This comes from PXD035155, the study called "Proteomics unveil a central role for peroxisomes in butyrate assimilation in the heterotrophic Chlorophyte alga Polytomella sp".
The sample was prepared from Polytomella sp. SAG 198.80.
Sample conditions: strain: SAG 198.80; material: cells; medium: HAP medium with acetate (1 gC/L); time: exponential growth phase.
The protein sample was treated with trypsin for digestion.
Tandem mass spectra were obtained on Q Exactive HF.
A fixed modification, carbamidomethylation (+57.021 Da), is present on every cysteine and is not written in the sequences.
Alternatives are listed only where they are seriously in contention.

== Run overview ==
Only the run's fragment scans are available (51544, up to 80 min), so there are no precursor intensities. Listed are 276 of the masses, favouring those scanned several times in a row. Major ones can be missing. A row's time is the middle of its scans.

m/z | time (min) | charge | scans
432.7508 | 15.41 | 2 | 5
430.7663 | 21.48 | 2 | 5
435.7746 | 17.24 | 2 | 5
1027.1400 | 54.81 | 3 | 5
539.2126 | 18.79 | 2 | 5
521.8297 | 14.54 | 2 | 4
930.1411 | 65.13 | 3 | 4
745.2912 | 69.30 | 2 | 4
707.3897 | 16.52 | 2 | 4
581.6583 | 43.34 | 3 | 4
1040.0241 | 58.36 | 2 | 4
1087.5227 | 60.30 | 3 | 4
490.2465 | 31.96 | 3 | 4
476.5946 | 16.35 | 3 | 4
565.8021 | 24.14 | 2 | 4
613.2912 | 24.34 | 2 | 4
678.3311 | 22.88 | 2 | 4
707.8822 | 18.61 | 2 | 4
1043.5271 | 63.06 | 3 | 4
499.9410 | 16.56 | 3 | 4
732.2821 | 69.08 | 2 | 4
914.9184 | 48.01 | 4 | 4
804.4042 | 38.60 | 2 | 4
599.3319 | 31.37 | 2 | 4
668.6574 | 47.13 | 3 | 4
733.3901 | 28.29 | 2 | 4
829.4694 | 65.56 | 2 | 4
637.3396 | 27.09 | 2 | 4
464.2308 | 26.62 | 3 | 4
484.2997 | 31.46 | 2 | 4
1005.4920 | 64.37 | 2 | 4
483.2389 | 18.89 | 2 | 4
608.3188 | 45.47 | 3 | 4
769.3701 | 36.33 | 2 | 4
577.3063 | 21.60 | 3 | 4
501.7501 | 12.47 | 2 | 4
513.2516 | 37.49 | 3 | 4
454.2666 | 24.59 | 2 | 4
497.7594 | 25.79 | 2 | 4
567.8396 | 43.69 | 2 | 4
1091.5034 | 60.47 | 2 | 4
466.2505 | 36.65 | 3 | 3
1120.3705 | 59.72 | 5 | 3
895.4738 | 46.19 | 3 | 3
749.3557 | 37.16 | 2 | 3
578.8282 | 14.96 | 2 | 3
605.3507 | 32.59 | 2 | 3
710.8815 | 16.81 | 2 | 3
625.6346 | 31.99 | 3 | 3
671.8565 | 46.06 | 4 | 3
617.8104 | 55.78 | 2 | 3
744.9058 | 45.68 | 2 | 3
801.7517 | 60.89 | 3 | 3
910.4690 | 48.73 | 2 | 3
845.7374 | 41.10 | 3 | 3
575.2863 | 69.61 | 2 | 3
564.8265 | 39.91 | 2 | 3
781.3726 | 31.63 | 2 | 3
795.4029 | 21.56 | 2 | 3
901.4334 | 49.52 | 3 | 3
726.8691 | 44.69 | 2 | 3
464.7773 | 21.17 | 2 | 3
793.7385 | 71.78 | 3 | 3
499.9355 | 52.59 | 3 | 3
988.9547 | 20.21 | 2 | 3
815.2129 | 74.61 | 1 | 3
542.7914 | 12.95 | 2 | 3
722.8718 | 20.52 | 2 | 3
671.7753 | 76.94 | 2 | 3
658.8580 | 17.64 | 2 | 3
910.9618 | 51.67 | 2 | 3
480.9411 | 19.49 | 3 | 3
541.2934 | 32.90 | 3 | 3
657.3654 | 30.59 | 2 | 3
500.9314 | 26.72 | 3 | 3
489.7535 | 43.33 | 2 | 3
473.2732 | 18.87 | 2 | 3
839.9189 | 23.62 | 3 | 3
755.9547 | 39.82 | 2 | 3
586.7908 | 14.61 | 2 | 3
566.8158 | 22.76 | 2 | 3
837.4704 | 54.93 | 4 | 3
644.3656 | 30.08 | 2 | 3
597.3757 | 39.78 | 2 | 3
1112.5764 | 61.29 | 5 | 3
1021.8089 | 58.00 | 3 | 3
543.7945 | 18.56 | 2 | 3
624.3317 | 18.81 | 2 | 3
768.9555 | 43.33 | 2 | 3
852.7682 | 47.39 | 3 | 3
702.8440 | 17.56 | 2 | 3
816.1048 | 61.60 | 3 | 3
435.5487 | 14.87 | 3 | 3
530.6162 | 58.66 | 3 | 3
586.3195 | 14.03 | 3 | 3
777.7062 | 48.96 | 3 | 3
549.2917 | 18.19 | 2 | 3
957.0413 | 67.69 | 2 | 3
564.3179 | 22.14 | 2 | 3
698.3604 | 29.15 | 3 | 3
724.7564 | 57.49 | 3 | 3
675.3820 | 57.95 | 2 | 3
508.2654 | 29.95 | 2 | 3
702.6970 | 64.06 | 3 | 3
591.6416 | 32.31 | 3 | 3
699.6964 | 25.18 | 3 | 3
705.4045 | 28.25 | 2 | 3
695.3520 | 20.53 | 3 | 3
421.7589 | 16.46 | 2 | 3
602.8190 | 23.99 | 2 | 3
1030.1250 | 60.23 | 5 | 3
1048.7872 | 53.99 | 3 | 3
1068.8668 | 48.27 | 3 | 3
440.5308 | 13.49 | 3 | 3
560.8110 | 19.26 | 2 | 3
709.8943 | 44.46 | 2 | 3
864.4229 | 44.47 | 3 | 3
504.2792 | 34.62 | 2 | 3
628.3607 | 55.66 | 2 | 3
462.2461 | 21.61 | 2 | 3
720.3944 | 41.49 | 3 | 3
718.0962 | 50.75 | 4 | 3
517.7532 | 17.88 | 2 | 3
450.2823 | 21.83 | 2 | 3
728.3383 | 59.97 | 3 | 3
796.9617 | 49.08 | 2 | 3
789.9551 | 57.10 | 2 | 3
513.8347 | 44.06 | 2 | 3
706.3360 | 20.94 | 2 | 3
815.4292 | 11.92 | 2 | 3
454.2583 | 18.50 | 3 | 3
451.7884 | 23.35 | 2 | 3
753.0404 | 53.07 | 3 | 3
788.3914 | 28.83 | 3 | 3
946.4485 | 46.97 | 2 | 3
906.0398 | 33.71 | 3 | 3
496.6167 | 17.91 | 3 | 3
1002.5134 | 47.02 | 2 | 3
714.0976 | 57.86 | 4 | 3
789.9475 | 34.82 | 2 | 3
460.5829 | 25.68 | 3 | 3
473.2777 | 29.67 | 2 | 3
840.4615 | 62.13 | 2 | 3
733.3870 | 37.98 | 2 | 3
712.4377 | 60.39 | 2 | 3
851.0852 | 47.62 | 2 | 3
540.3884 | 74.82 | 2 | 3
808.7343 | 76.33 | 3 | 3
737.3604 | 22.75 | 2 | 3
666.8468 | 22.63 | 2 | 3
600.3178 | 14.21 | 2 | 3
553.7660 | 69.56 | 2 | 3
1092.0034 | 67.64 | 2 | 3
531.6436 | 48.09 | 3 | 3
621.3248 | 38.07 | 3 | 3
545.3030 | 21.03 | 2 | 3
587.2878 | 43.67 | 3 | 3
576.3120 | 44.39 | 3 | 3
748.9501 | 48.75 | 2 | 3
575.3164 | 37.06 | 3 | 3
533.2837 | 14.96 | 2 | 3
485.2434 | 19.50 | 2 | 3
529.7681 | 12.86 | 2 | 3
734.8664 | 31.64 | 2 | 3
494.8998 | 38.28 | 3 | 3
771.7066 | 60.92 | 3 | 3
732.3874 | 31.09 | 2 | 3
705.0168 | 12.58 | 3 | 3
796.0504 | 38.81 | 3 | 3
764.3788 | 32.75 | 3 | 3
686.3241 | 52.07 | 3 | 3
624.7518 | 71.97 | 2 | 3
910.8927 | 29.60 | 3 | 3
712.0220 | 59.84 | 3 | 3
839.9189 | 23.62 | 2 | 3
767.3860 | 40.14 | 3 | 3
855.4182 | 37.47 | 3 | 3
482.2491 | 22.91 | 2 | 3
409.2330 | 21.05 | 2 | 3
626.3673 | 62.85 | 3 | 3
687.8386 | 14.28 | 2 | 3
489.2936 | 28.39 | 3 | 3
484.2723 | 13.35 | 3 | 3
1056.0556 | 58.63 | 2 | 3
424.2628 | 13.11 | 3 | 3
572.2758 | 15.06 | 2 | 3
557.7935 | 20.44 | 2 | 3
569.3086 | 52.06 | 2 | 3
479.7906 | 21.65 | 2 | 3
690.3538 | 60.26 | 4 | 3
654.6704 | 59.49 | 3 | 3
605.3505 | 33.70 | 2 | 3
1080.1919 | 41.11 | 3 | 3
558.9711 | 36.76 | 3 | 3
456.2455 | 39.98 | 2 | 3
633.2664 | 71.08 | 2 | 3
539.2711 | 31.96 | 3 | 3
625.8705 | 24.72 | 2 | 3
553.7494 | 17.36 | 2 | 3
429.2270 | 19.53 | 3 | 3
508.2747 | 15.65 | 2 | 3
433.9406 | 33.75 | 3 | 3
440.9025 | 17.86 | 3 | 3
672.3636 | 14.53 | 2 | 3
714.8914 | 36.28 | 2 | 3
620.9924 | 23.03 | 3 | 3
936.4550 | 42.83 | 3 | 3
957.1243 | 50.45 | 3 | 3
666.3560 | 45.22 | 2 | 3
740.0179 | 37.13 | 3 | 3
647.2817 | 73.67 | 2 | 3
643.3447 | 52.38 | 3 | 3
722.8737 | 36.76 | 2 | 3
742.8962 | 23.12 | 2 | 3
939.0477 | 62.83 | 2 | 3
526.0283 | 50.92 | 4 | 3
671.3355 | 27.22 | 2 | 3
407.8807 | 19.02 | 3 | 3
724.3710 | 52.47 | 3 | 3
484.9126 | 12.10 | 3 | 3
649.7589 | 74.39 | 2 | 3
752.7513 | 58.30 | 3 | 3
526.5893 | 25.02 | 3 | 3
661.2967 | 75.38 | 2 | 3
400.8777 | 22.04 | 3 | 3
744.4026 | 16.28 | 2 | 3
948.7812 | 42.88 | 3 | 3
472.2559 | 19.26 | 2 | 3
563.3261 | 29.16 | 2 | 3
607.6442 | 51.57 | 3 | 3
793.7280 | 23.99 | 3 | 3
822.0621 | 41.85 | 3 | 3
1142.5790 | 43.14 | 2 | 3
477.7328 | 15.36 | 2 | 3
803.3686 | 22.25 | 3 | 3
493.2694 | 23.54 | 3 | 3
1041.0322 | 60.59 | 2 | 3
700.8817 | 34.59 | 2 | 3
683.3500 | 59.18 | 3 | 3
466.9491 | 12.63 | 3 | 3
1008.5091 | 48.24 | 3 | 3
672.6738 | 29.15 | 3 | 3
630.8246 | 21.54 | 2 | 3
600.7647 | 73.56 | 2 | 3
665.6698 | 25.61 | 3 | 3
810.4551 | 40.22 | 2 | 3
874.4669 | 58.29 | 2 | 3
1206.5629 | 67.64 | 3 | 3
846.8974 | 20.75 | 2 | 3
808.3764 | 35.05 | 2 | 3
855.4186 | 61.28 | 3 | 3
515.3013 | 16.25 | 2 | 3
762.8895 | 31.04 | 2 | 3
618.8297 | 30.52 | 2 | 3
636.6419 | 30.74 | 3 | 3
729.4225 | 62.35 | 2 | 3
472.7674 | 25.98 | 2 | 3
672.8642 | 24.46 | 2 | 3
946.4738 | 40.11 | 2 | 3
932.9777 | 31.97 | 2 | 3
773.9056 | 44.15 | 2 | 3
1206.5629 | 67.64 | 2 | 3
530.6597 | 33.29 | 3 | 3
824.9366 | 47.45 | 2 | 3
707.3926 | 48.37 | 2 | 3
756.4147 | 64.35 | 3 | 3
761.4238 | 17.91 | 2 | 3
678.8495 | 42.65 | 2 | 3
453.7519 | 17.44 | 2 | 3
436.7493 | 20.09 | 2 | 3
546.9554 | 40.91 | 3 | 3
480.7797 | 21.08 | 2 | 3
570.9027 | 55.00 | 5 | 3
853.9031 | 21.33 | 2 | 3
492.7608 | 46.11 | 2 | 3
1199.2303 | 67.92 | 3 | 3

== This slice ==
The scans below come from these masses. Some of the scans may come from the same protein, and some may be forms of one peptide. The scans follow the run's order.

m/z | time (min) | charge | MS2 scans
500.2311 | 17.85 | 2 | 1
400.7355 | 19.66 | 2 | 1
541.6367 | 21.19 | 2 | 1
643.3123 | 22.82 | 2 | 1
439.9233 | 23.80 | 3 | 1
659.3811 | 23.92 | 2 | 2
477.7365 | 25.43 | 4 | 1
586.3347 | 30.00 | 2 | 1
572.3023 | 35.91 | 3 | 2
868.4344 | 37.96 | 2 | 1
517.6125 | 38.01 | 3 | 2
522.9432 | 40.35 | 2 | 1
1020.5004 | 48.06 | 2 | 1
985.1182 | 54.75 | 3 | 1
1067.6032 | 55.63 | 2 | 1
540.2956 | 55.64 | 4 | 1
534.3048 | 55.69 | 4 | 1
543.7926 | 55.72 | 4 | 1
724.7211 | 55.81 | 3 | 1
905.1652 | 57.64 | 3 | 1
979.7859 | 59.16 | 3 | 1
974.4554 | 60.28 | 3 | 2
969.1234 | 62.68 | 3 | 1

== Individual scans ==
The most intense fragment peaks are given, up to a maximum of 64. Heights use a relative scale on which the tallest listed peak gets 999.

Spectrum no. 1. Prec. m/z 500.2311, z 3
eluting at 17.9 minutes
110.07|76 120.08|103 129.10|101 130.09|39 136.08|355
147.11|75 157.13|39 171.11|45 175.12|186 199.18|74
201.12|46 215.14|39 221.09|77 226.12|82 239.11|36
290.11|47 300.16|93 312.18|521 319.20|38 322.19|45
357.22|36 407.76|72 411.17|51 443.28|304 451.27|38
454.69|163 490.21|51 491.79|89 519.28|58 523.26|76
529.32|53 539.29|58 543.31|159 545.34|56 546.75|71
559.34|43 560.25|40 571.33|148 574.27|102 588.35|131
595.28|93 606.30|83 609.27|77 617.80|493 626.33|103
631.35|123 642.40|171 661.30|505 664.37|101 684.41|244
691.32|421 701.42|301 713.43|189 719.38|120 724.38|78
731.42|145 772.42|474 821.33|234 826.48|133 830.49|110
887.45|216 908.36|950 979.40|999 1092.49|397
Shortlist:
1) YGSVLASCSFDHR - secure, 99%
From: Protein transport protein SEC13 (PPAR00522_LOCUS17943, A0A7S0YNX3, Polytomella parva)
Assigned peaks: 979.40 [y8]; 908.36 [y7]; 312.18 [y2]; 661.30 [y5]; 1092.49 [y9]; 136.08 [Imm-Y]; 821.33 [y6]; 175.12 [y1]; 454.69 [y7++]; 120.08 [Imm-F]; 574.27 [y4]; 221.09 [b2]; 110.07 [Imm-H]; 546.75 [y9++]; 411.17 [y6++]; 490.21 [y8++]; 290.11 [b3-H2O]

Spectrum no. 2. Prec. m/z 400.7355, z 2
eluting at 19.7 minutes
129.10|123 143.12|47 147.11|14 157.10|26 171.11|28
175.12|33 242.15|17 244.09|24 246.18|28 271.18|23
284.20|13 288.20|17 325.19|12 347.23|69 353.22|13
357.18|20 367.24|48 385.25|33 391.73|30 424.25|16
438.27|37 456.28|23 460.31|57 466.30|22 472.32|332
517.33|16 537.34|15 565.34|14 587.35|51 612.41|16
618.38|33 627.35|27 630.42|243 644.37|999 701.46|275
Shortlist:
1) GVGDALLR - probable, 90%
From: Uncharacterized protein (PPAR00522_LOCUS8147, A0A6U0UXS4, Polytomella parva)
Assigned peaks: 644.37 [y6]; 472.32 [y4]; 129.10 [a2]; 587.35 [y5]; 175.12 [y1]; 391.73 [p-H2O++]; 627.35 [y6-NH3]; 157.10 [b2]; 244.09 [int GDA]; 271.18 [y2-NH3]; 357.18 [int GDAL]; 288.20 [y2]
Further peaks fit a co-eluting peptide: VAGILTVK/2 at m/z 400.77, with 147.11 [y1]; 171.11 [b2]; 246.18 [y2]; 347.23 [y3]; 460.31 [y4]; 630.42 [y6]; 701.46 [y7]

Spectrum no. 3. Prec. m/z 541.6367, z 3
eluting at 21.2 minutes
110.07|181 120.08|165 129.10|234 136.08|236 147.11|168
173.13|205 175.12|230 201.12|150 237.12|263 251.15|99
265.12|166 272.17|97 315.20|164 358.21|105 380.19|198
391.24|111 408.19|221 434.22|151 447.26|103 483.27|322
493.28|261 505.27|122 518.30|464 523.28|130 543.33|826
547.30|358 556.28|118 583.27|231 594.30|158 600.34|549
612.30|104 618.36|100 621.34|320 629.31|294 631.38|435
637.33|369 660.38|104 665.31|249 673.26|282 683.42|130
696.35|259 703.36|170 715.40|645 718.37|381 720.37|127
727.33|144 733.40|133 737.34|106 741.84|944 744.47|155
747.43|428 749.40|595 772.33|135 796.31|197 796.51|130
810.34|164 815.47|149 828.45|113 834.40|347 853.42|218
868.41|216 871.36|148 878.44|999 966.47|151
Shortlist:
1) IHELQQELLAAQTK as its M+1 isotope - secure, 99%
From: Uncharacterized protein (PPAR00522_LOCUS10684, A0A7S0YJX0, Polytomella parva)
Assigned peaks: 878.44 [b7]; 749.40 [b6]; 518.30 [y5]; 631.38 [y6]; 621.34 [b5]; 493.28 [b4]; 129.10 [y1-H2O]; 380.19 [b3]; 110.07 [Imm-H]; 147.11 [y1]; 744.47 [y7]; 358.21 [y3-H2O]; 447.26 [y4]; 251.15 [b2]

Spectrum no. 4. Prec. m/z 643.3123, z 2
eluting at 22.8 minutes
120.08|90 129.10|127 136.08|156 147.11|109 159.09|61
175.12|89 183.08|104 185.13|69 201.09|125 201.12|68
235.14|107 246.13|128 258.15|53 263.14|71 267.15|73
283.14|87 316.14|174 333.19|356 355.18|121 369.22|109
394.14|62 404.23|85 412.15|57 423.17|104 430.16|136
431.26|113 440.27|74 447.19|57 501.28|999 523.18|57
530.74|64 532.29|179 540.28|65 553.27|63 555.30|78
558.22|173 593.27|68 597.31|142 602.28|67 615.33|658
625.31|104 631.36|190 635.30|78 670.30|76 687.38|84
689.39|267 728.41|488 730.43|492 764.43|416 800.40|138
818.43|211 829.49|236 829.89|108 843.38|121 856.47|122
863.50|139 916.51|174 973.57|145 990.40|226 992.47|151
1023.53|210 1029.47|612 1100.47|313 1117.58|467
Shortlist:
1) [+42.0106]-SADNQINPAWK - secure, 99%
From: Uncharacterized protein (PPAR00522_LOCUS8147, A0A6U0UXS4, Polytomella parva)
Assigned peaks: 501.28 [y4]; 615.33 [y5]; 728.41 [y6]; 333.19 [y2]; 558.22 [b5]; 430.16 [b4]; 129.10 [y1-H2O]; 201.09 [b2]; 856.47 [y7]; 355.18 [int PAW]; 147.11 [y1]; 183.08 [b2-H2O]; 283.14 [int NPA]; 404.23 [y3]; 159.09 [Imm-W]; 412.15 [b4-H2O]
Further peaks fit a co-eluting peptide: VYCVYVAVGQK/2 at m/z 643.34, with 263.14 [b2]; 423.17 [b3]; 431.26 [y4]; 863.50 [y8]; 1023.53 [y9]

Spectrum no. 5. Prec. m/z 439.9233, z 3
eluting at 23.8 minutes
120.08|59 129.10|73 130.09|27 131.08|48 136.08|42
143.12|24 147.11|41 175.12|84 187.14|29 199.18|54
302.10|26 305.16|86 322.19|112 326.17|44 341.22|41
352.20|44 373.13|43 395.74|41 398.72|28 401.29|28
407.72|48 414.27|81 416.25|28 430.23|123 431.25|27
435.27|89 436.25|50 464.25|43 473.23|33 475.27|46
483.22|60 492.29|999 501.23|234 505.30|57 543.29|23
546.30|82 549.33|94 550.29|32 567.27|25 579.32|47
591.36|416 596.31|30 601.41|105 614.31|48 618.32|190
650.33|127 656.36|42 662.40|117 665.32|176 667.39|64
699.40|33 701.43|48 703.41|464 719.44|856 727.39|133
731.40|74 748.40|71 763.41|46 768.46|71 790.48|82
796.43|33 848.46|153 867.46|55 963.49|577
Shortlist:
1) IIKDEGAVGLFR - secure, 99%
From: Uncharacterized protein (PPAR00522_LOCUS8147, A0A6U0UXS4, Polytomella parva)
Assigned peaks: 492.29 [y4]; 963.49 [y9]; 591.36 [y5]; 848.46 [y8]; 727.39 [b7]; 662.40 [y6]; 322.19 [y2]; 435.27 [y3]; 305.16 [y2-NH3]; 175.12 [y1]; 546.30 [y10++]; 120.08 [Imm-F]; 199.18 [a2]; 475.27 [y4-NH3]; 373.13 [int DEGA]; 656.36 [b6]; 341.22 [int AVGL]; 699.40 [a7]; 302.10 [int DEG]

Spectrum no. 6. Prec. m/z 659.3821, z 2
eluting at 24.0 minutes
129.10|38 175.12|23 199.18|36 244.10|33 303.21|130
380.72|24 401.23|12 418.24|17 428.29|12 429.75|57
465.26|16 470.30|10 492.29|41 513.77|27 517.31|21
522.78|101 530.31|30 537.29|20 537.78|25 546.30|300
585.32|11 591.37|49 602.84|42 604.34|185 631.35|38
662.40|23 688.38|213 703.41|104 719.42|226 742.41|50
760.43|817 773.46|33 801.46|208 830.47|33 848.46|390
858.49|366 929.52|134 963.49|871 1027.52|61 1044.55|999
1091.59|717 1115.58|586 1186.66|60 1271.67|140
The same neutral mass as scan 5, at another charge and at about the same time. The peaks in common include scan 5's y1, y4, y5, y6, y8, y9 and y10++.
Shortlist:
1) IIKDEGAVGLFR - secure, 99%
From: Uncharacterized protein (PPAR00522_LOCUS8147, A0A6U0UXS4, Polytomella parva)
Assigned peaks: 963.49 [y9]; 1091.59 [y10]; 848.46 [y8]; 546.30 [y10++]; 719.42 [y7]; 1186.66 [y11-H2O]; 591.37 [y5]; 602.84 [y11++]; 492.29 [y4]; 199.18 [a2]; 537.78 [y10-NH3++]; 175.12 [y1]; 662.40 [y6]; 537.29 [y10-H2O++]; 470.30 [b4]

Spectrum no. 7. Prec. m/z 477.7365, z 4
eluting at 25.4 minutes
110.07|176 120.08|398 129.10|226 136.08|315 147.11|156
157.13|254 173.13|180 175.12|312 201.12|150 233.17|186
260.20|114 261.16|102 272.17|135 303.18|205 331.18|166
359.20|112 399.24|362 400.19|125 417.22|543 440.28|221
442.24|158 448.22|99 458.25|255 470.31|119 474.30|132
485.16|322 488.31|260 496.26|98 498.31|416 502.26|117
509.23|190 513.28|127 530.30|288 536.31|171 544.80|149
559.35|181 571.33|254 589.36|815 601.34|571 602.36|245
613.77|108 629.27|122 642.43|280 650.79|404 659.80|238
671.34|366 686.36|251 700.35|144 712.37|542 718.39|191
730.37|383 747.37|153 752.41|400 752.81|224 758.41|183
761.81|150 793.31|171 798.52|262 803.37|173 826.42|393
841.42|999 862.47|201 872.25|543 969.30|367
Shortlist: no confident match

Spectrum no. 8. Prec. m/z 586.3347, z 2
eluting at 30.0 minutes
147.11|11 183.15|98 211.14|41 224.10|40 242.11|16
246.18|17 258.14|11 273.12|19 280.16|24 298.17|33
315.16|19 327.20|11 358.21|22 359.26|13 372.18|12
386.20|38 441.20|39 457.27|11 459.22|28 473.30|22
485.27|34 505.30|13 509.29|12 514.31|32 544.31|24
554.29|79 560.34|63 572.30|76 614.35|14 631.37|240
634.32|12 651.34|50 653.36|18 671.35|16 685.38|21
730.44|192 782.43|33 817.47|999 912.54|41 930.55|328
Shortlist:
1) GSPLSVASNIVK - secure, 99%
From: Uncharacterized protein (PPAR00522_LOCUS8147, A0A6U0UXS4, Polytomella parva)
Assigned peaks: 817.47 [y8]; 930.55 [y9]; 631.37 [y6]; 730.44 [y7]; 183.15 [int PL-CO]; 560.34 [y5]; 211.14 [int PL]; 912.54 [y9-H2O]; 224.10 [b3-H2O]; 386.20 [int ASNI]; 298.17 [int SPL]; 514.31 [y10++]; 280.16 [int SPL-H2O]; 473.30 [y4]; 273.12 [int ASN]; 315.16 [int SNI]; 246.18 [y2]; 242.11 [b3]; 614.35 [y6-NH3]; 505.30 [y10-H2O++]; 359.26 [y3]; 372.18 [int VASN]; 327.20 [int NIV]; 258.14 [int SVA]; 147.11 [y1]

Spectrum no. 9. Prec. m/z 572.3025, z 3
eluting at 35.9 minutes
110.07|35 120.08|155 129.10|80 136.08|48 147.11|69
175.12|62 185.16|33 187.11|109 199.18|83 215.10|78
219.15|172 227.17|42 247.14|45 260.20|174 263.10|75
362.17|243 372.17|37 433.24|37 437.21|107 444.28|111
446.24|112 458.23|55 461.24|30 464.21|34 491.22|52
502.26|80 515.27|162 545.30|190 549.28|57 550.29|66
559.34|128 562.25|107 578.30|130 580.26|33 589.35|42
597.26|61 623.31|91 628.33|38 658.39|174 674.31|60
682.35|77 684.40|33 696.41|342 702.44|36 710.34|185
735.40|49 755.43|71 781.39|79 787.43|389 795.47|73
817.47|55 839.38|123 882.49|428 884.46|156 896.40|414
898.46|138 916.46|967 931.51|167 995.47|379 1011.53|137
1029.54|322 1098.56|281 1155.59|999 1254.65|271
Shortlist:
1) VFDVVGSESVHLADLK - secure, 99%
From: Protein transport protein SEC13 (PPAR00522_LOCUS17943, A0A7S0YNX3, Polytomella parva)
Assigned peaks: 1155.59 [y11]; 882.49 [y8]; 696.41 [y6]; 1098.56 [y10]; 1254.65 [y12]; 362.17 [b3]; 260.20 [y2]; 219.15 [a2]; 120.08 [Imm-F]; 1011.53 [y9]; 578.30 [y11++]; 559.34 [y5]; 129.10 [y1-H2O]; 795.47 [y7]; 147.11 [y1]; 247.14 [b2]; 433.24 [y8-NH3++]; 110.07 [Imm-H]; 461.24 [b4]
Further peaks fit a co-eluting peptide: LLEELVEAAR/2 at m/z 571.82, with 175.12 [y1]; 227.17 [b2]; 545.30 [y5]; 658.39 [y6]; 787.43 [y7]; 916.46 [y8]

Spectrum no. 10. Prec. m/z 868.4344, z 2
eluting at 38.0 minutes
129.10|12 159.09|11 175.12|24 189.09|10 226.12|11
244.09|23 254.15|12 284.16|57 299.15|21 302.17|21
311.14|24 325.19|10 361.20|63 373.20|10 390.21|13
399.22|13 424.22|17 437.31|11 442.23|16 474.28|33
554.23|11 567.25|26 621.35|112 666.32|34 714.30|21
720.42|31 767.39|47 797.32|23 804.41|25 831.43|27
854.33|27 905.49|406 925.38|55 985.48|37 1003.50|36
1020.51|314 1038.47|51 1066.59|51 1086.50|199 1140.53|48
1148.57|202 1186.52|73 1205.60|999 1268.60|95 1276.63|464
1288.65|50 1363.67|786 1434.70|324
Shortlist:
1) STIASAGQDGQVFIWR - secure, 99%
From: Protein transport protein SEC13 (PPAR00522_LOCUS17943, A0A7S0YNX3, Polytomella parva)
Assigned peaks: 1205.60 [y10]; 1363.67 [y12]; 1276.63 [y11]; 905.49 [y7]; 1434.70 [y13]; 1020.51 [y8]; 1148.57 [y9]; 621.35 [y4]; 361.20 [y2]; 284.16 [b3-H2O]; 1003.50 [y8-NH3]; 474.28 [y3]; 720.42 [y5]; 175.12 [y1]; 302.17 [b3]; 442.23 [b5-H2O]; 189.09 [b2]; 373.20 [b4]

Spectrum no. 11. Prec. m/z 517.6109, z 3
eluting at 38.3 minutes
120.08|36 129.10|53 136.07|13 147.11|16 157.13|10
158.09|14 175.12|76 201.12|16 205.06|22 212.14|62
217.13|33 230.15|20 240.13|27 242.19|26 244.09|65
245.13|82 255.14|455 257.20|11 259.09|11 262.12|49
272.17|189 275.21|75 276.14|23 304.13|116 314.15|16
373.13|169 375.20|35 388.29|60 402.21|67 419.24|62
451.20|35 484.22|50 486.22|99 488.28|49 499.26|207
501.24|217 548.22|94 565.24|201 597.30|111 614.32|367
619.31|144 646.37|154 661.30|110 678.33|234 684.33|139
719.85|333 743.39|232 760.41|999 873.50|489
Shortlist:
1) M[+15.9949]GVFNIINEELKK - secure, 99%
From: Uncharacterized protein (PPAR00522_LOCUS8147, A0A6U0UXS4, Polytomella parva)
Assigned peaks: 760.41 [y6]; 873.50 [y7]; 614.32 [b6-CH4SO]; 678.33 [b6]; 743.39 [y6-NH3]; 501.24 [b5-CH4SO]; 565.24 [b5]; 373.13 [int NEE]; 646.37 [y5]; 304.13 [b3]; 661.30 [b6-NH3]; 486.22 [int INEE]; 548.22 [b5-NH3]; 275.21 [y2]; 244.09 [int NE]; 388.29 [y3]; 129.10 [y1-H2O]; 262.12 [int FN]; 488.28 [int FNII]; 120.08 [Imm-F]; 375.20 [int FNI]; 451.20 [b4]; 240.13 [b3-CH4SO]; 242.19 [int LK]; 276.14 [a3]; 205.06 [b2]; 147.11 [y1]; 259.09 [int EE]; 257.20 [y2-H2O]

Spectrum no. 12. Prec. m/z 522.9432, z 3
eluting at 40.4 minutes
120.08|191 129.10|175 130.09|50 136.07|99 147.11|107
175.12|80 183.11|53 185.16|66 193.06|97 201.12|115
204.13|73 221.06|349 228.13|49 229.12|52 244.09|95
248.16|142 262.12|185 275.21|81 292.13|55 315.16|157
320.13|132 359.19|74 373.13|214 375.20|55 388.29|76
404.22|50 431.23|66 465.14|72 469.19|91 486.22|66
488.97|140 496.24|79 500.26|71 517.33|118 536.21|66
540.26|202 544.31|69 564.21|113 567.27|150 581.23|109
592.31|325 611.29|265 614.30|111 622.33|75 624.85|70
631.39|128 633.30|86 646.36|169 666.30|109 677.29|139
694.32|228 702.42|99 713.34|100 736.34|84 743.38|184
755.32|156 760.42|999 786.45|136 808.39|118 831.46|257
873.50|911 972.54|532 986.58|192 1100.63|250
Against scan 11, the neutral mass is about 16.00 Da heavier. The peaks in common include scan 11's y1, y2, y3, y5, y6 and y7. Moved by the same mass: that scan's b2 to 221.06, b3 to 320.13, b5 to 581.23, b6 to 694.32.
Shortlist:
1) M[+31.9898]GVFNIINEELKK - probable, 90%
From: Uncharacterized protein (PPAR00522_LOCUS8147, A0A6U0UXS4, Polytomella parva)
Assigned peaks: 760.42 [y6]; 873.50 [y7]; 221.06 [b2]; 1100.63 [y9]; 694.32 [b6]; 373.13 [int NEE]; 986.58 [y8]; 120.08 [Imm-F]; 262.12 [int FN]; 743.38 [y6-NH3]; 129.10 [y1-H2O]; 646.36 [y5]; 677.29 [b6-NH3]; 320.13 [b3]; 517.33 [y4]; 564.21 [b5-NH3]; 581.23 [b5]; 147.11 [y1]; 193.06 [a2]; 244.09 [int NE]; 275.21 [y2]; 388.29 [y3]; 486.22 [int INEE]; 292.13 [a3]; 375.20 [int FNI]; 130.09 [y1-NH3]; 228.13 [int NI]

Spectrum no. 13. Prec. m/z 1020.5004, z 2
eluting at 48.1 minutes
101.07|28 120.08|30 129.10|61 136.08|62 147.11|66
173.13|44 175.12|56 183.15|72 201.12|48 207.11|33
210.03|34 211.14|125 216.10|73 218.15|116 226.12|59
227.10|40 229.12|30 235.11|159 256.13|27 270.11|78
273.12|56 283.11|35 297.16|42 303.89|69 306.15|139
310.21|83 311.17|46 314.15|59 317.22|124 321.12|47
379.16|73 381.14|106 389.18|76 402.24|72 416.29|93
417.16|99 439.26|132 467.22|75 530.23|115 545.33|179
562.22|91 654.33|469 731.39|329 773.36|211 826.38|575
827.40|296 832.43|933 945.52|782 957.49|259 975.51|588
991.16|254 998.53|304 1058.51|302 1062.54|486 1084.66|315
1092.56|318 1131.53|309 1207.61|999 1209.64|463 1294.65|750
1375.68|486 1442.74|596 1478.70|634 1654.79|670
Shortlist:
1) LSQGPDFSDFLTGEEVVAK as its M+1 isotope - secure, 98%
From: lipoyl synthase (PPAR00522_LOCUS468, A0A7S0UM62, Polytomella parva)
Assigned peaks: 1207.61 [y11]; 832.43 [y8]; 945.52 [y9]; 1294.65 [y12]; 731.39 [y7]; 827.40 [y15++]; 545.33 [y5]; 317.22 [y3]; 218.15 [y2]; 417.16 [int TGEE]; 416.29 [y4]; 270.11 [int GPD]; 147.11 [y1]; 129.10 [y1-H2O]; 273.12 [int SQG]; 201.12 [b2]; 311.17 [b3-H2O]; 173.13 [a2]; 120.08 [Imm-F]; 101.07 [Imm-Q]

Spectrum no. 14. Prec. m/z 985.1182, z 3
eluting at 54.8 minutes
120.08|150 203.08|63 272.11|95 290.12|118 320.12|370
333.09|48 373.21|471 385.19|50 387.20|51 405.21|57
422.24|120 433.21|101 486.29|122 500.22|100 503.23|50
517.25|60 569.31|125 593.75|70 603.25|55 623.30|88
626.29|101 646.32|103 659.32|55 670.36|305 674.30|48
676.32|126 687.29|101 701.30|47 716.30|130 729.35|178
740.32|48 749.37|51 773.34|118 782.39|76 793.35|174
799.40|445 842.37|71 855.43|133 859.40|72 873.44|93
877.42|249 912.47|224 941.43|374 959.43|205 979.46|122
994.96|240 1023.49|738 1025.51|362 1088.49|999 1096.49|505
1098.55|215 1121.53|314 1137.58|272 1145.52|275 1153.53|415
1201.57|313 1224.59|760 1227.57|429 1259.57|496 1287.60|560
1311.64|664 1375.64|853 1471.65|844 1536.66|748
Shortlist: none found

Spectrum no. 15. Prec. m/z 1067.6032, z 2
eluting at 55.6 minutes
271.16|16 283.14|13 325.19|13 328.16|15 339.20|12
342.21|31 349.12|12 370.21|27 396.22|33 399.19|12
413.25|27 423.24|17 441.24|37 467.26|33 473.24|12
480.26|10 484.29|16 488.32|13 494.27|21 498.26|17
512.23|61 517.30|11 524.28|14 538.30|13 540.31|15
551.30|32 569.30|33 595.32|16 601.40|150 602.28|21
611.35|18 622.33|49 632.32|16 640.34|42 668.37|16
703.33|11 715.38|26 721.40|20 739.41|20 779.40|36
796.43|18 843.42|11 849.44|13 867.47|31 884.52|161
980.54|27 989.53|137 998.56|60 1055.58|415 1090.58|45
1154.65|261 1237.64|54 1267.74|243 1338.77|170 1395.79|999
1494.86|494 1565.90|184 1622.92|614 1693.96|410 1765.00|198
Shortlist:
1) AGAGLAAGAVGALVGNPADLSLIR - secure, 99%
From: Uncharacterized protein (PPAR00522_LOCUS8147, A0A6U0UXS4, Polytomella parva)
Assigned peaks: 1395.79 [y14]; 1622.92 [y17]; 1494.86 [y15]; 1055.58 [y10]; 1693.96 [y18]; 1154.65 [y11]; 1267.74 [y12]; 1765.00 [y19]; 1565.90 [y16]; 1338.77 [y13]; 884.52 [y8]; 601.40 [y5]; 998.56 [y9]; 622.33 [b9-H2O]; 640.34 [b9]; 441.24 [b6]; 569.30 [b8]; 551.30 [b8-H2O]; 867.47 [b12]; 342.21 [a5]; 413.25 [a6]; 370.21 [b5]; 494.27 [b7-H2O]; 739.41 [b10]; 721.40 [b10-H2O]; 796.43 [b11]; 423.24 [b6-H2O]; 488.32 [y4]; 283.14 [int NPA]

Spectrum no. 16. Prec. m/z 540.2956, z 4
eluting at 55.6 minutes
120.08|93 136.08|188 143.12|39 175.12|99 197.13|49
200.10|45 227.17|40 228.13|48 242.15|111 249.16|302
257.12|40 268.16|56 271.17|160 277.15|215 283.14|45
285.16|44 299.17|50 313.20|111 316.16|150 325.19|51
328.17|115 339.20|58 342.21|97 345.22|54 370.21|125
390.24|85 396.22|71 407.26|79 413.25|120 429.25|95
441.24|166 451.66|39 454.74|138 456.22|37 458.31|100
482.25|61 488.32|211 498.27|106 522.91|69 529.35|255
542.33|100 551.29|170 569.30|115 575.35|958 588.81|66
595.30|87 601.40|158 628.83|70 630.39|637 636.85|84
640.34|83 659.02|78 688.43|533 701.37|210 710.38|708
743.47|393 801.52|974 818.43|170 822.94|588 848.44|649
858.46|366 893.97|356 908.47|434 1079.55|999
Against scan 15, this peptide measures about 23.96 Da heavier. Shared peaks include scan 15's b5, b6, b8, b9, y4 and y5. Moved by the same mass: that scan's y8 to 908.47, y10 to 1079.55.
Shortlist:
1) AGAGLAAGAVGALVGNPADLSLIR with an aluminium ion in place of three protons (+23.958 Da); the site is not settled - probable, 90%
From: Uncharacterized protein (PPAR00522_LOCUS8147, A0A6U0UXS4, Polytomella parva)
Assigned peaks: 1079.55 [y10]; 710.38 [y14++]; 908.47 [y8]; 488.32 [y4]; 701.37 [y14-H2O++]; 551.29 [b8-H2O]; 441.24 [b6]; 601.40 [y5]; 454.74 [y8++]; 370.21 [b5]; 413.25 [a6]; 569.30 [b8]; 242.15 [int AGL]; 175.12 [y1]; 342.21 [a5]; 640.34 [b9]; 299.17 [int GAGL]; 228.13 [int GAV]; 200.10 [b3]; 283.14 [int NPA]; 285.16 [int GAVG]; 257.12 [b4]

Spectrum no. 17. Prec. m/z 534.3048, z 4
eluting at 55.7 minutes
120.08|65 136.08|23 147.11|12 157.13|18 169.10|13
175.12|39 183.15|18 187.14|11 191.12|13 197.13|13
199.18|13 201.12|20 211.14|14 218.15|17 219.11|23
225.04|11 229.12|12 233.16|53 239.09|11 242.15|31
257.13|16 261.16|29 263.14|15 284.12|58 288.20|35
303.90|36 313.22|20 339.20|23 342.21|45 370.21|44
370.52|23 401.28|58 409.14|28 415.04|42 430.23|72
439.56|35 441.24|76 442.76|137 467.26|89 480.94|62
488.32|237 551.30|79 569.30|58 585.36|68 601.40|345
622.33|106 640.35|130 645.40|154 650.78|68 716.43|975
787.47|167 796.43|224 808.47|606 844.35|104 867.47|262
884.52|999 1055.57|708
Same neutral mass as scan 15, in a different charge state and at about the same time. Shared peaks include scan 15's b8, b9, b11, b12, y4, y5, y8 and y10.
Shortlist:
1) AGAGLAAGAVGALVGNPADLSLIR - secure, 99%
From: Uncharacterized protein (PPAR00522_LOCUS8147, A0A6U0UXS4, Polytomella parva)
Assigned peaks: 884.52 [y8]; 716.43 [y6]; 1055.57 [y10]; 601.40 [y5]; 867.47 [b12]; 488.32 [y4]; 796.43 [b11]; 787.47 [y7]; 442.76 [y8++]; 640.35 [b9]; 622.33 [b9-H2O]; 551.30 [b8-H2O]; 441.24 [b6]; 284.12 [int PAD]; 401.28 [y3]; 569.30 [b8]; 342.21 [a5]; 370.21 [b5]; 175.12 [y1]; 288.20 [y2]; 242.15 [int AGL]; 201.12 [int LS]; 257.13 [b4]; 169.10 [int PA]; 229.12 [int DL]

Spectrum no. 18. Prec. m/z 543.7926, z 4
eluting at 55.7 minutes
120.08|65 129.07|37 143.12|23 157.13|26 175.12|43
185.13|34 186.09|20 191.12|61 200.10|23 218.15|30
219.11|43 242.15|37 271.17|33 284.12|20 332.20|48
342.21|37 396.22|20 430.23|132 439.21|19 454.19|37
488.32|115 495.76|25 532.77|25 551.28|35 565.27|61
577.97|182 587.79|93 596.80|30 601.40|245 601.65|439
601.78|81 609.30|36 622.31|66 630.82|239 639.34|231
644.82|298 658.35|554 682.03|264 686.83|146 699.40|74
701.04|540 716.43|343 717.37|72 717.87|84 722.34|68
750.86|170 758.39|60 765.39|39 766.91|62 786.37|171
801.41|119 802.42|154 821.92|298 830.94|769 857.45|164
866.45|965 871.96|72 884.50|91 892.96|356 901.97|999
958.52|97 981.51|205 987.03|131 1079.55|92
Relative to scan 17, this peptide measures about 37.95 Da heavier. Shared peaks include scan 17's y1, y4 and y5.
Shortlist:
1) AGAGLAAGAVGALVGNPADLSLIR with a potassium ion in place of a proton (+37.956 Da) (unlocalised) - probable, 90%
From: Uncharacterized protein (PPAR00522_LOCUS8147, A0A6U0UXS4, Polytomella parva)
Assigned peaks: 901.97 [y19++]; 866.45 [y18++]; 830.94 [y17++]; 892.96 [y19-H2O++]; 821.92 [y17-H2O++]; 601.40 [y5]; 857.45 [y18-H2O++]; 802.42 [y16++]; 987.03 [y21++]; 488.32 [y4]; 958.52 [y20++]; 587.79 [y11-H2O++]; 717.87 [y14++ isotope]; 717.37 [y14++]; 766.91 [y15++]; 758.39 [y15-NH3++]; 175.12 [y1]; 242.15 [int AGL]; 129.07 [b2]; 551.28 [b8-H2O]; 185.13 [int LA]; 271.17 [y2-NH3]; 596.80 [y11++]; 157.13 [int LA-CO]; 200.10 [b3]; 186.09 [int GAG]

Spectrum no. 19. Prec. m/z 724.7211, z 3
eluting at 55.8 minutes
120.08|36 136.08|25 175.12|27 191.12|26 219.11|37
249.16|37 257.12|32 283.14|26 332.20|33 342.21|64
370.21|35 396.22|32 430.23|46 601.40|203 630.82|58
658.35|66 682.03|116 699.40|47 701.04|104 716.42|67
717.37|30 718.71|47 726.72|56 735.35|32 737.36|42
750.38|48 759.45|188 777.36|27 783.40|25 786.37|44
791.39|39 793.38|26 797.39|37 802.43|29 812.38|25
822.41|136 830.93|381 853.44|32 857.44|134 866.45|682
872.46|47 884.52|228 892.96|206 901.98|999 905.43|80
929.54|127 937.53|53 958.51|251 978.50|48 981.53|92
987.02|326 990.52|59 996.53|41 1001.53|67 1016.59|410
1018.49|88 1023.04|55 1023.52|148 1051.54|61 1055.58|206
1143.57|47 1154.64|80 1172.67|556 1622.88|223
The same neutral mass and time as scan 18, whose y5, y14++, y16++, y17++, y18++, y19++, y20++ and y21++ are here too. So it is probably the same peptide, though this scan can't settle it alone.
Shortlist: unassigned

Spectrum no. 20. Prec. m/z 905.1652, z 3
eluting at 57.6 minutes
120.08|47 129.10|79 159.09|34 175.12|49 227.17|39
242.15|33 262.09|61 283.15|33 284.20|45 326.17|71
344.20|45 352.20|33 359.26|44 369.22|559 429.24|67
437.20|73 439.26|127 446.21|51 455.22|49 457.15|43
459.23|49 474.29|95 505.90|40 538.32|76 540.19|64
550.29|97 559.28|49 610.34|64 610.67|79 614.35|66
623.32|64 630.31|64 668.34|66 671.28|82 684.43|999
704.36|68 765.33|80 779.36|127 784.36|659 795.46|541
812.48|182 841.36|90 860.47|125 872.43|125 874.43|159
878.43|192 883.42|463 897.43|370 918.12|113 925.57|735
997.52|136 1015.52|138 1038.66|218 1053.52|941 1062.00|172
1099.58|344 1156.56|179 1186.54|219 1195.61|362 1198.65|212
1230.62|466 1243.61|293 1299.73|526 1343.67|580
Shortlist:
1) AAKPFVNGGLSGMLATCIIQPIDLVK - probable, 90%
From: Uncharacterized protein (PPAR00522_LOCUS8147, A0A6U0UXS4, Polytomella parva)
Assigned peaks: 684.43 [y6]; 925.57 [y8]; 795.46 [y7-NH3]; 1299.73 [y11]; 1230.62 [b13]; 1099.58 [b12]; 1038.66 [y9]; 812.48 [y7]; 1015.52 [b20++]; 550.29 [b12++]; 474.29 [y4]; 129.10 [y1-H2O]; 538.32 [int PIDLV]; 326.17 [int PID]; 446.21 [int LATC]; 120.08 [Imm-F]; 344.20 [int PFV]; 359.26 [y3]

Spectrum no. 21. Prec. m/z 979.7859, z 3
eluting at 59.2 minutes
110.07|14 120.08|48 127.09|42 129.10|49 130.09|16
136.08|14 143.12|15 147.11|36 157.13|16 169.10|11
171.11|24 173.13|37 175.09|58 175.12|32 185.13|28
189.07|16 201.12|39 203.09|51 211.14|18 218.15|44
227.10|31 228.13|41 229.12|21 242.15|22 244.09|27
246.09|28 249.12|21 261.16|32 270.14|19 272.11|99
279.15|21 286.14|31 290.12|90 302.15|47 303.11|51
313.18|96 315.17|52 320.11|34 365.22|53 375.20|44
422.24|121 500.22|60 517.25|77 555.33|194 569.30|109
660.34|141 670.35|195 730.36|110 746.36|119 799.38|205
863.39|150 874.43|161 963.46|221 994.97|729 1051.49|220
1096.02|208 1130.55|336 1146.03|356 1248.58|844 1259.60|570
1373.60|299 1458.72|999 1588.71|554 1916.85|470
Shortlist:
1) AMSLNMGMLASNEEAKEW[+31.9898]IETFGFAK - probable, 85%
2) another sequence or form - outside chance, 15%
From: Uncharacterized protein (PPAR00522_LOCUS8147, A0A6U0UXS4, Polytomella parva)
Assigned peaks: 1458.72 [y12]; 994.97 [y17++]; 1259.60 [y10]; 1130.55 [y9]; 670.35 [y6]; 422.24 [y4]; 569.30 [y5]; 272.11 [b3-H2O]; 290.12 [b3]; 517.25 [b5]; 500.22 [b5-NH3]; 175.09 [a2]; 365.22 [y3]; 315.17 [int SLN]; 203.09 [b2]; 303.11 [int NMG]; 129.10 [y1-H2O]; 120.08 [Imm-F]; 302.15 [int GML]; 218.15 [y2]; 228.13 [int LN]; 201.12 [y2-NH3]; 147.11 [y1]; 320.11 [int MGM]; 185.13 [int LA]; 246.09 [int NM]; 244.09 [int NE]; 249.12 [int TF]; 130.09 [y1-NH3]; 189.07 [int MG]; 157.13 [int LA-CO]

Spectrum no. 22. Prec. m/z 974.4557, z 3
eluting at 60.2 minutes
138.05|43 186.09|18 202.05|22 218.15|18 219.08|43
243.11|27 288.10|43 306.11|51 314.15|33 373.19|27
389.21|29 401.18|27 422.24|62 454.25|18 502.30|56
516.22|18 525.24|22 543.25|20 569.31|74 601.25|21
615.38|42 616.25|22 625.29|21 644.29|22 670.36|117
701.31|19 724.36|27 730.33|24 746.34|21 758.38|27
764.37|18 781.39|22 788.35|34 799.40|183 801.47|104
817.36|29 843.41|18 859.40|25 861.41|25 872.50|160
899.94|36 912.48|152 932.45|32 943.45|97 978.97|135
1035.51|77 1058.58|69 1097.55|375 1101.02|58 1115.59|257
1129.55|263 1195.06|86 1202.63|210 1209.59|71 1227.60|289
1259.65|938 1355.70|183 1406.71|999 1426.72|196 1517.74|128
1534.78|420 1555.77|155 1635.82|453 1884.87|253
Relative to scan 21, this peptide measures about 15.99 Da lighter. The peaks in common include scan 21's y2, y4, y5 and y6.
Shortlist:
1) AM[+15.9949]SLNMGMLASNEEAKEWIETFGFAK - secure, 99%
From: Uncharacterized protein (PPAR00522_LOCUS8147, A0A6U0UXS4, Polytomella parva)
Assigned peaks: 1227.60 [y10]; 1129.55 [y20++]; 1426.72 [y12]; 799.40 [y7]; 1355.70 [y11]; 1555.77 [y13]; 912.48 [y8]; 978.97 [y17++]; 670.36 [y6]; 943.45 [y16++]; 1195.06 [y21++]; 1035.51 [y18++]; 569.31 [y5]; 1209.59 [y10-H2O]; 422.24 [y4]; 1101.02 [y19++]; 306.11 [b3]; 219.08 [b2]; 288.10 [b3-H2O]; 899.94 [y15++]; 788.35 [b8-CH4SO]; 373.19 [int GMLA]; 401.18 [b4-H2O]; 781.39 [y7-H2O]; 516.22 [b5-NH3]; 218.15 [y2]
Further peaks fit a co-eluting peptide: NAGATQFGSGWAWLLVDR/2 at m/z 974.99, with 186.09 [b2]; 243.11 [b3]; 314.15 [b4]; 389.21 [y3]; 502.30 [y4]; 543.25 [b6]; 615.38 [y5]; 872.50 [y7]; 1058.58 [y8]; 1115.59 [y9]; 1202.63 [y10]; 1259.65 [y11]; 1406.71 [y12]; 1534.78 [y13]; 1635.82 [y14]

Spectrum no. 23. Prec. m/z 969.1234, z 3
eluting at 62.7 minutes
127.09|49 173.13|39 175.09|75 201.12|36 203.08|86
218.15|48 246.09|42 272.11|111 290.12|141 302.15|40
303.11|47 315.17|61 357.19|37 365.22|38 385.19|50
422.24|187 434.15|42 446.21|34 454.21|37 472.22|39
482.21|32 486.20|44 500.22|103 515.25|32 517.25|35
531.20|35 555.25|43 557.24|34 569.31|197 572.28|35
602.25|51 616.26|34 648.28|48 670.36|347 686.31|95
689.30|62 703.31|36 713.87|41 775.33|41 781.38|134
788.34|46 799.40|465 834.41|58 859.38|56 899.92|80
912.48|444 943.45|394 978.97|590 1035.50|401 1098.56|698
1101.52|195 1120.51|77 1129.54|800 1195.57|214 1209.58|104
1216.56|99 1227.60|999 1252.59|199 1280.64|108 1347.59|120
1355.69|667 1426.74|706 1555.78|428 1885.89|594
Compared with scan 22, the neutral mass is about 16.00 Da lighter. Recurring here: that scan's y10, y11, y12, y13, y16++, y17++, y18++ and y20++. Shifted by that mass: scan 22's b2 to 203.08, b3 to 290.12.
Shortlist:
1) AMSLNMGMLASNEEAKEWIETFGFAK - secure, 99%
From: Uncharacterized protein (PPAR00522_LOCUS8147, A0A6U0UXS4, Polytomella parva)
Assigned peaks: 1227.60 [y10]; 1129.54 [y20++]; 1426.74 [y12]; 1098.56 [y9]; 1355.69 [y11]; 1885.89 [y16]; 978.97 [y17++]; 799.40 [y7]; 912.48 [y8]; 1555.78 [y13]; 1035.50 [y18++]; 943.45 [y16++]; 670.36 [y6]; 569.31 [y5]; 422.24 [y4]; 290.12 [b3]; 781.38 [y7-H2O]; 272.11 [b3-H2O]; 1209.58 [y10-H2O]; 500.22 [b5-NH3]; 203.08 [b2]; 899.92 [y15++]; 175.09 [a2]; 315.17 [int SLN]; 834.41 [y14-NH3++]; 385.19 [b4-H2O]; 648.28 [b6]; 218.15 [y2]; 303.11 [int NMG]; 434.15 [int NMGM]; 246.09 [int NM]; 713.87 [y12++]; 302.15 [int GML]; 365.22 [y3]; 201.12 [y2-NH3]; 517.25 [b5]; 446.21 [int MSLN]

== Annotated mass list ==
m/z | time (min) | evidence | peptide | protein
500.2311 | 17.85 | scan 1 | YGSVLASCSFDHR | Protein transport protein SEC13 (A0A7S0YNX3)
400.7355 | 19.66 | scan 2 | GVGDALLR | Uncharacterized protein (A0A6U0UXS4)
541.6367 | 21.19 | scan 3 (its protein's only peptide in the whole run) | IHELQQELLAAQTK as its M+1 isotope | Uncharacterized protein (A0A7S0YJX0) (rests on one peptide)
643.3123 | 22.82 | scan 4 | [+42.0106]-SADNQINPAWK | Uncharacterized protein (A0A6U0UXS4)
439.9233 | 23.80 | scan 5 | IIKDEGAVGLFR | Uncharacterized protein (A0A6U0UXS4)
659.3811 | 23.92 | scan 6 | IIKDEGAVGLFR | Uncharacterized protein (A0A6U0UXS4)
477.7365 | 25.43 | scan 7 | not assigned | -
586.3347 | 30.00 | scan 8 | GSPLSVASNIVK | Uncharacterized protein (A0A6U0UXS4)
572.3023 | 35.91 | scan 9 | VFDVVGSESVHLADLK | Protein transport protein SEC13 (A0A7S0YNX3)
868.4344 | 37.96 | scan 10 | STIASAGQDGQVFIWR | Protein transport protein SEC13 (A0A7S0YNX3)
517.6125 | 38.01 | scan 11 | M[+15.9949]GVFNIINEELKK | Uncharacterized protein (A0A6U0UXS4)
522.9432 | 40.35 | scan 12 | M[+31.9898]GVFNIINEELKK | Uncharacterized protein (A0A6U0UXS4)
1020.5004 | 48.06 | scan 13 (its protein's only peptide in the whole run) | LSQGPDFSDFLTGEEVVAK as its M+1 isotope | lipoyl synthase (A0A7S0UM62) (rests on one peptide)
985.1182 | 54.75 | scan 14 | not assigned | -
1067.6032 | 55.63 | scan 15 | AGAGLAAGAVGALVGNPADLSLIR | Uncharacterized protein (A0A6U0UXS4)
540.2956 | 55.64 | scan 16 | AGAGLAAGAVGALVGNPADLSLIR plus an aluminium ion in place of three protons (+23.958 Da), site not determined | Uncharacterized protein (A0A6U0UXS4)
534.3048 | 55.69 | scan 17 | AGAGLAAGAVGALVGNPADLSLIR | Uncharacterized protein (A0A6U0UXS4)
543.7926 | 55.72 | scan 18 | AGAGLAAGAVGALVGNPADLSLIR with a potassium ion in place of a proton (+37.956 Da); the site is not settled | Uncharacterized protein (A0A6U0UXS4)
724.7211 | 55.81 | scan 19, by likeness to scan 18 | AGAGLAAGAVGALVGNPADLSLIR plus a potassium ion in place of a proton (+37.956 Da), site not determined | Uncharacterized protein (A0A6U0UXS4)
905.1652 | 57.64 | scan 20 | AAKPFVNGGLSGMLATCIIQPIDLVK | Uncharacterized protein (A0A6U0UXS4)
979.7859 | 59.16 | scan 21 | AMSLNMGMLASNEEAKEW[+31.9898]IETFGFAK | Uncharacterized protein (A0A6U0UXS4)
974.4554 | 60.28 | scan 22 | AM[+15.9949]SLNMGMLASNEEAKEWIETFGFAK | Uncharacterized protein (A0A6U0UXS4)
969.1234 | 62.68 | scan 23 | AMSLNMGMLASNEEAKEWIETFGFAK | Uncharacterized protein (A0A6U0UXS4)

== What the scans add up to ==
- Scans 1, 9 and 10: 3 peptides of Protein transport protein SEC13 (PPAR00522_LOCUS17943, A0A7S0YNX3, Polytomella parva). These scans cover residues 37-52, 68-80 and 228-243 of its 322 residues.
- Scans 2, 4, 5, 6, 8, 11, 12, 15, 16, 17, 18, 20, 21, 22 and 23: 8 peptides of Uncharacterized protein (PPAR00522_LOCUS8147, A0A6U0UXS4, Polytomella parva). These scans cover residues 2-38, 47-58, 84-96, 109-132, 149-168 and 177-202 of its 299 residues.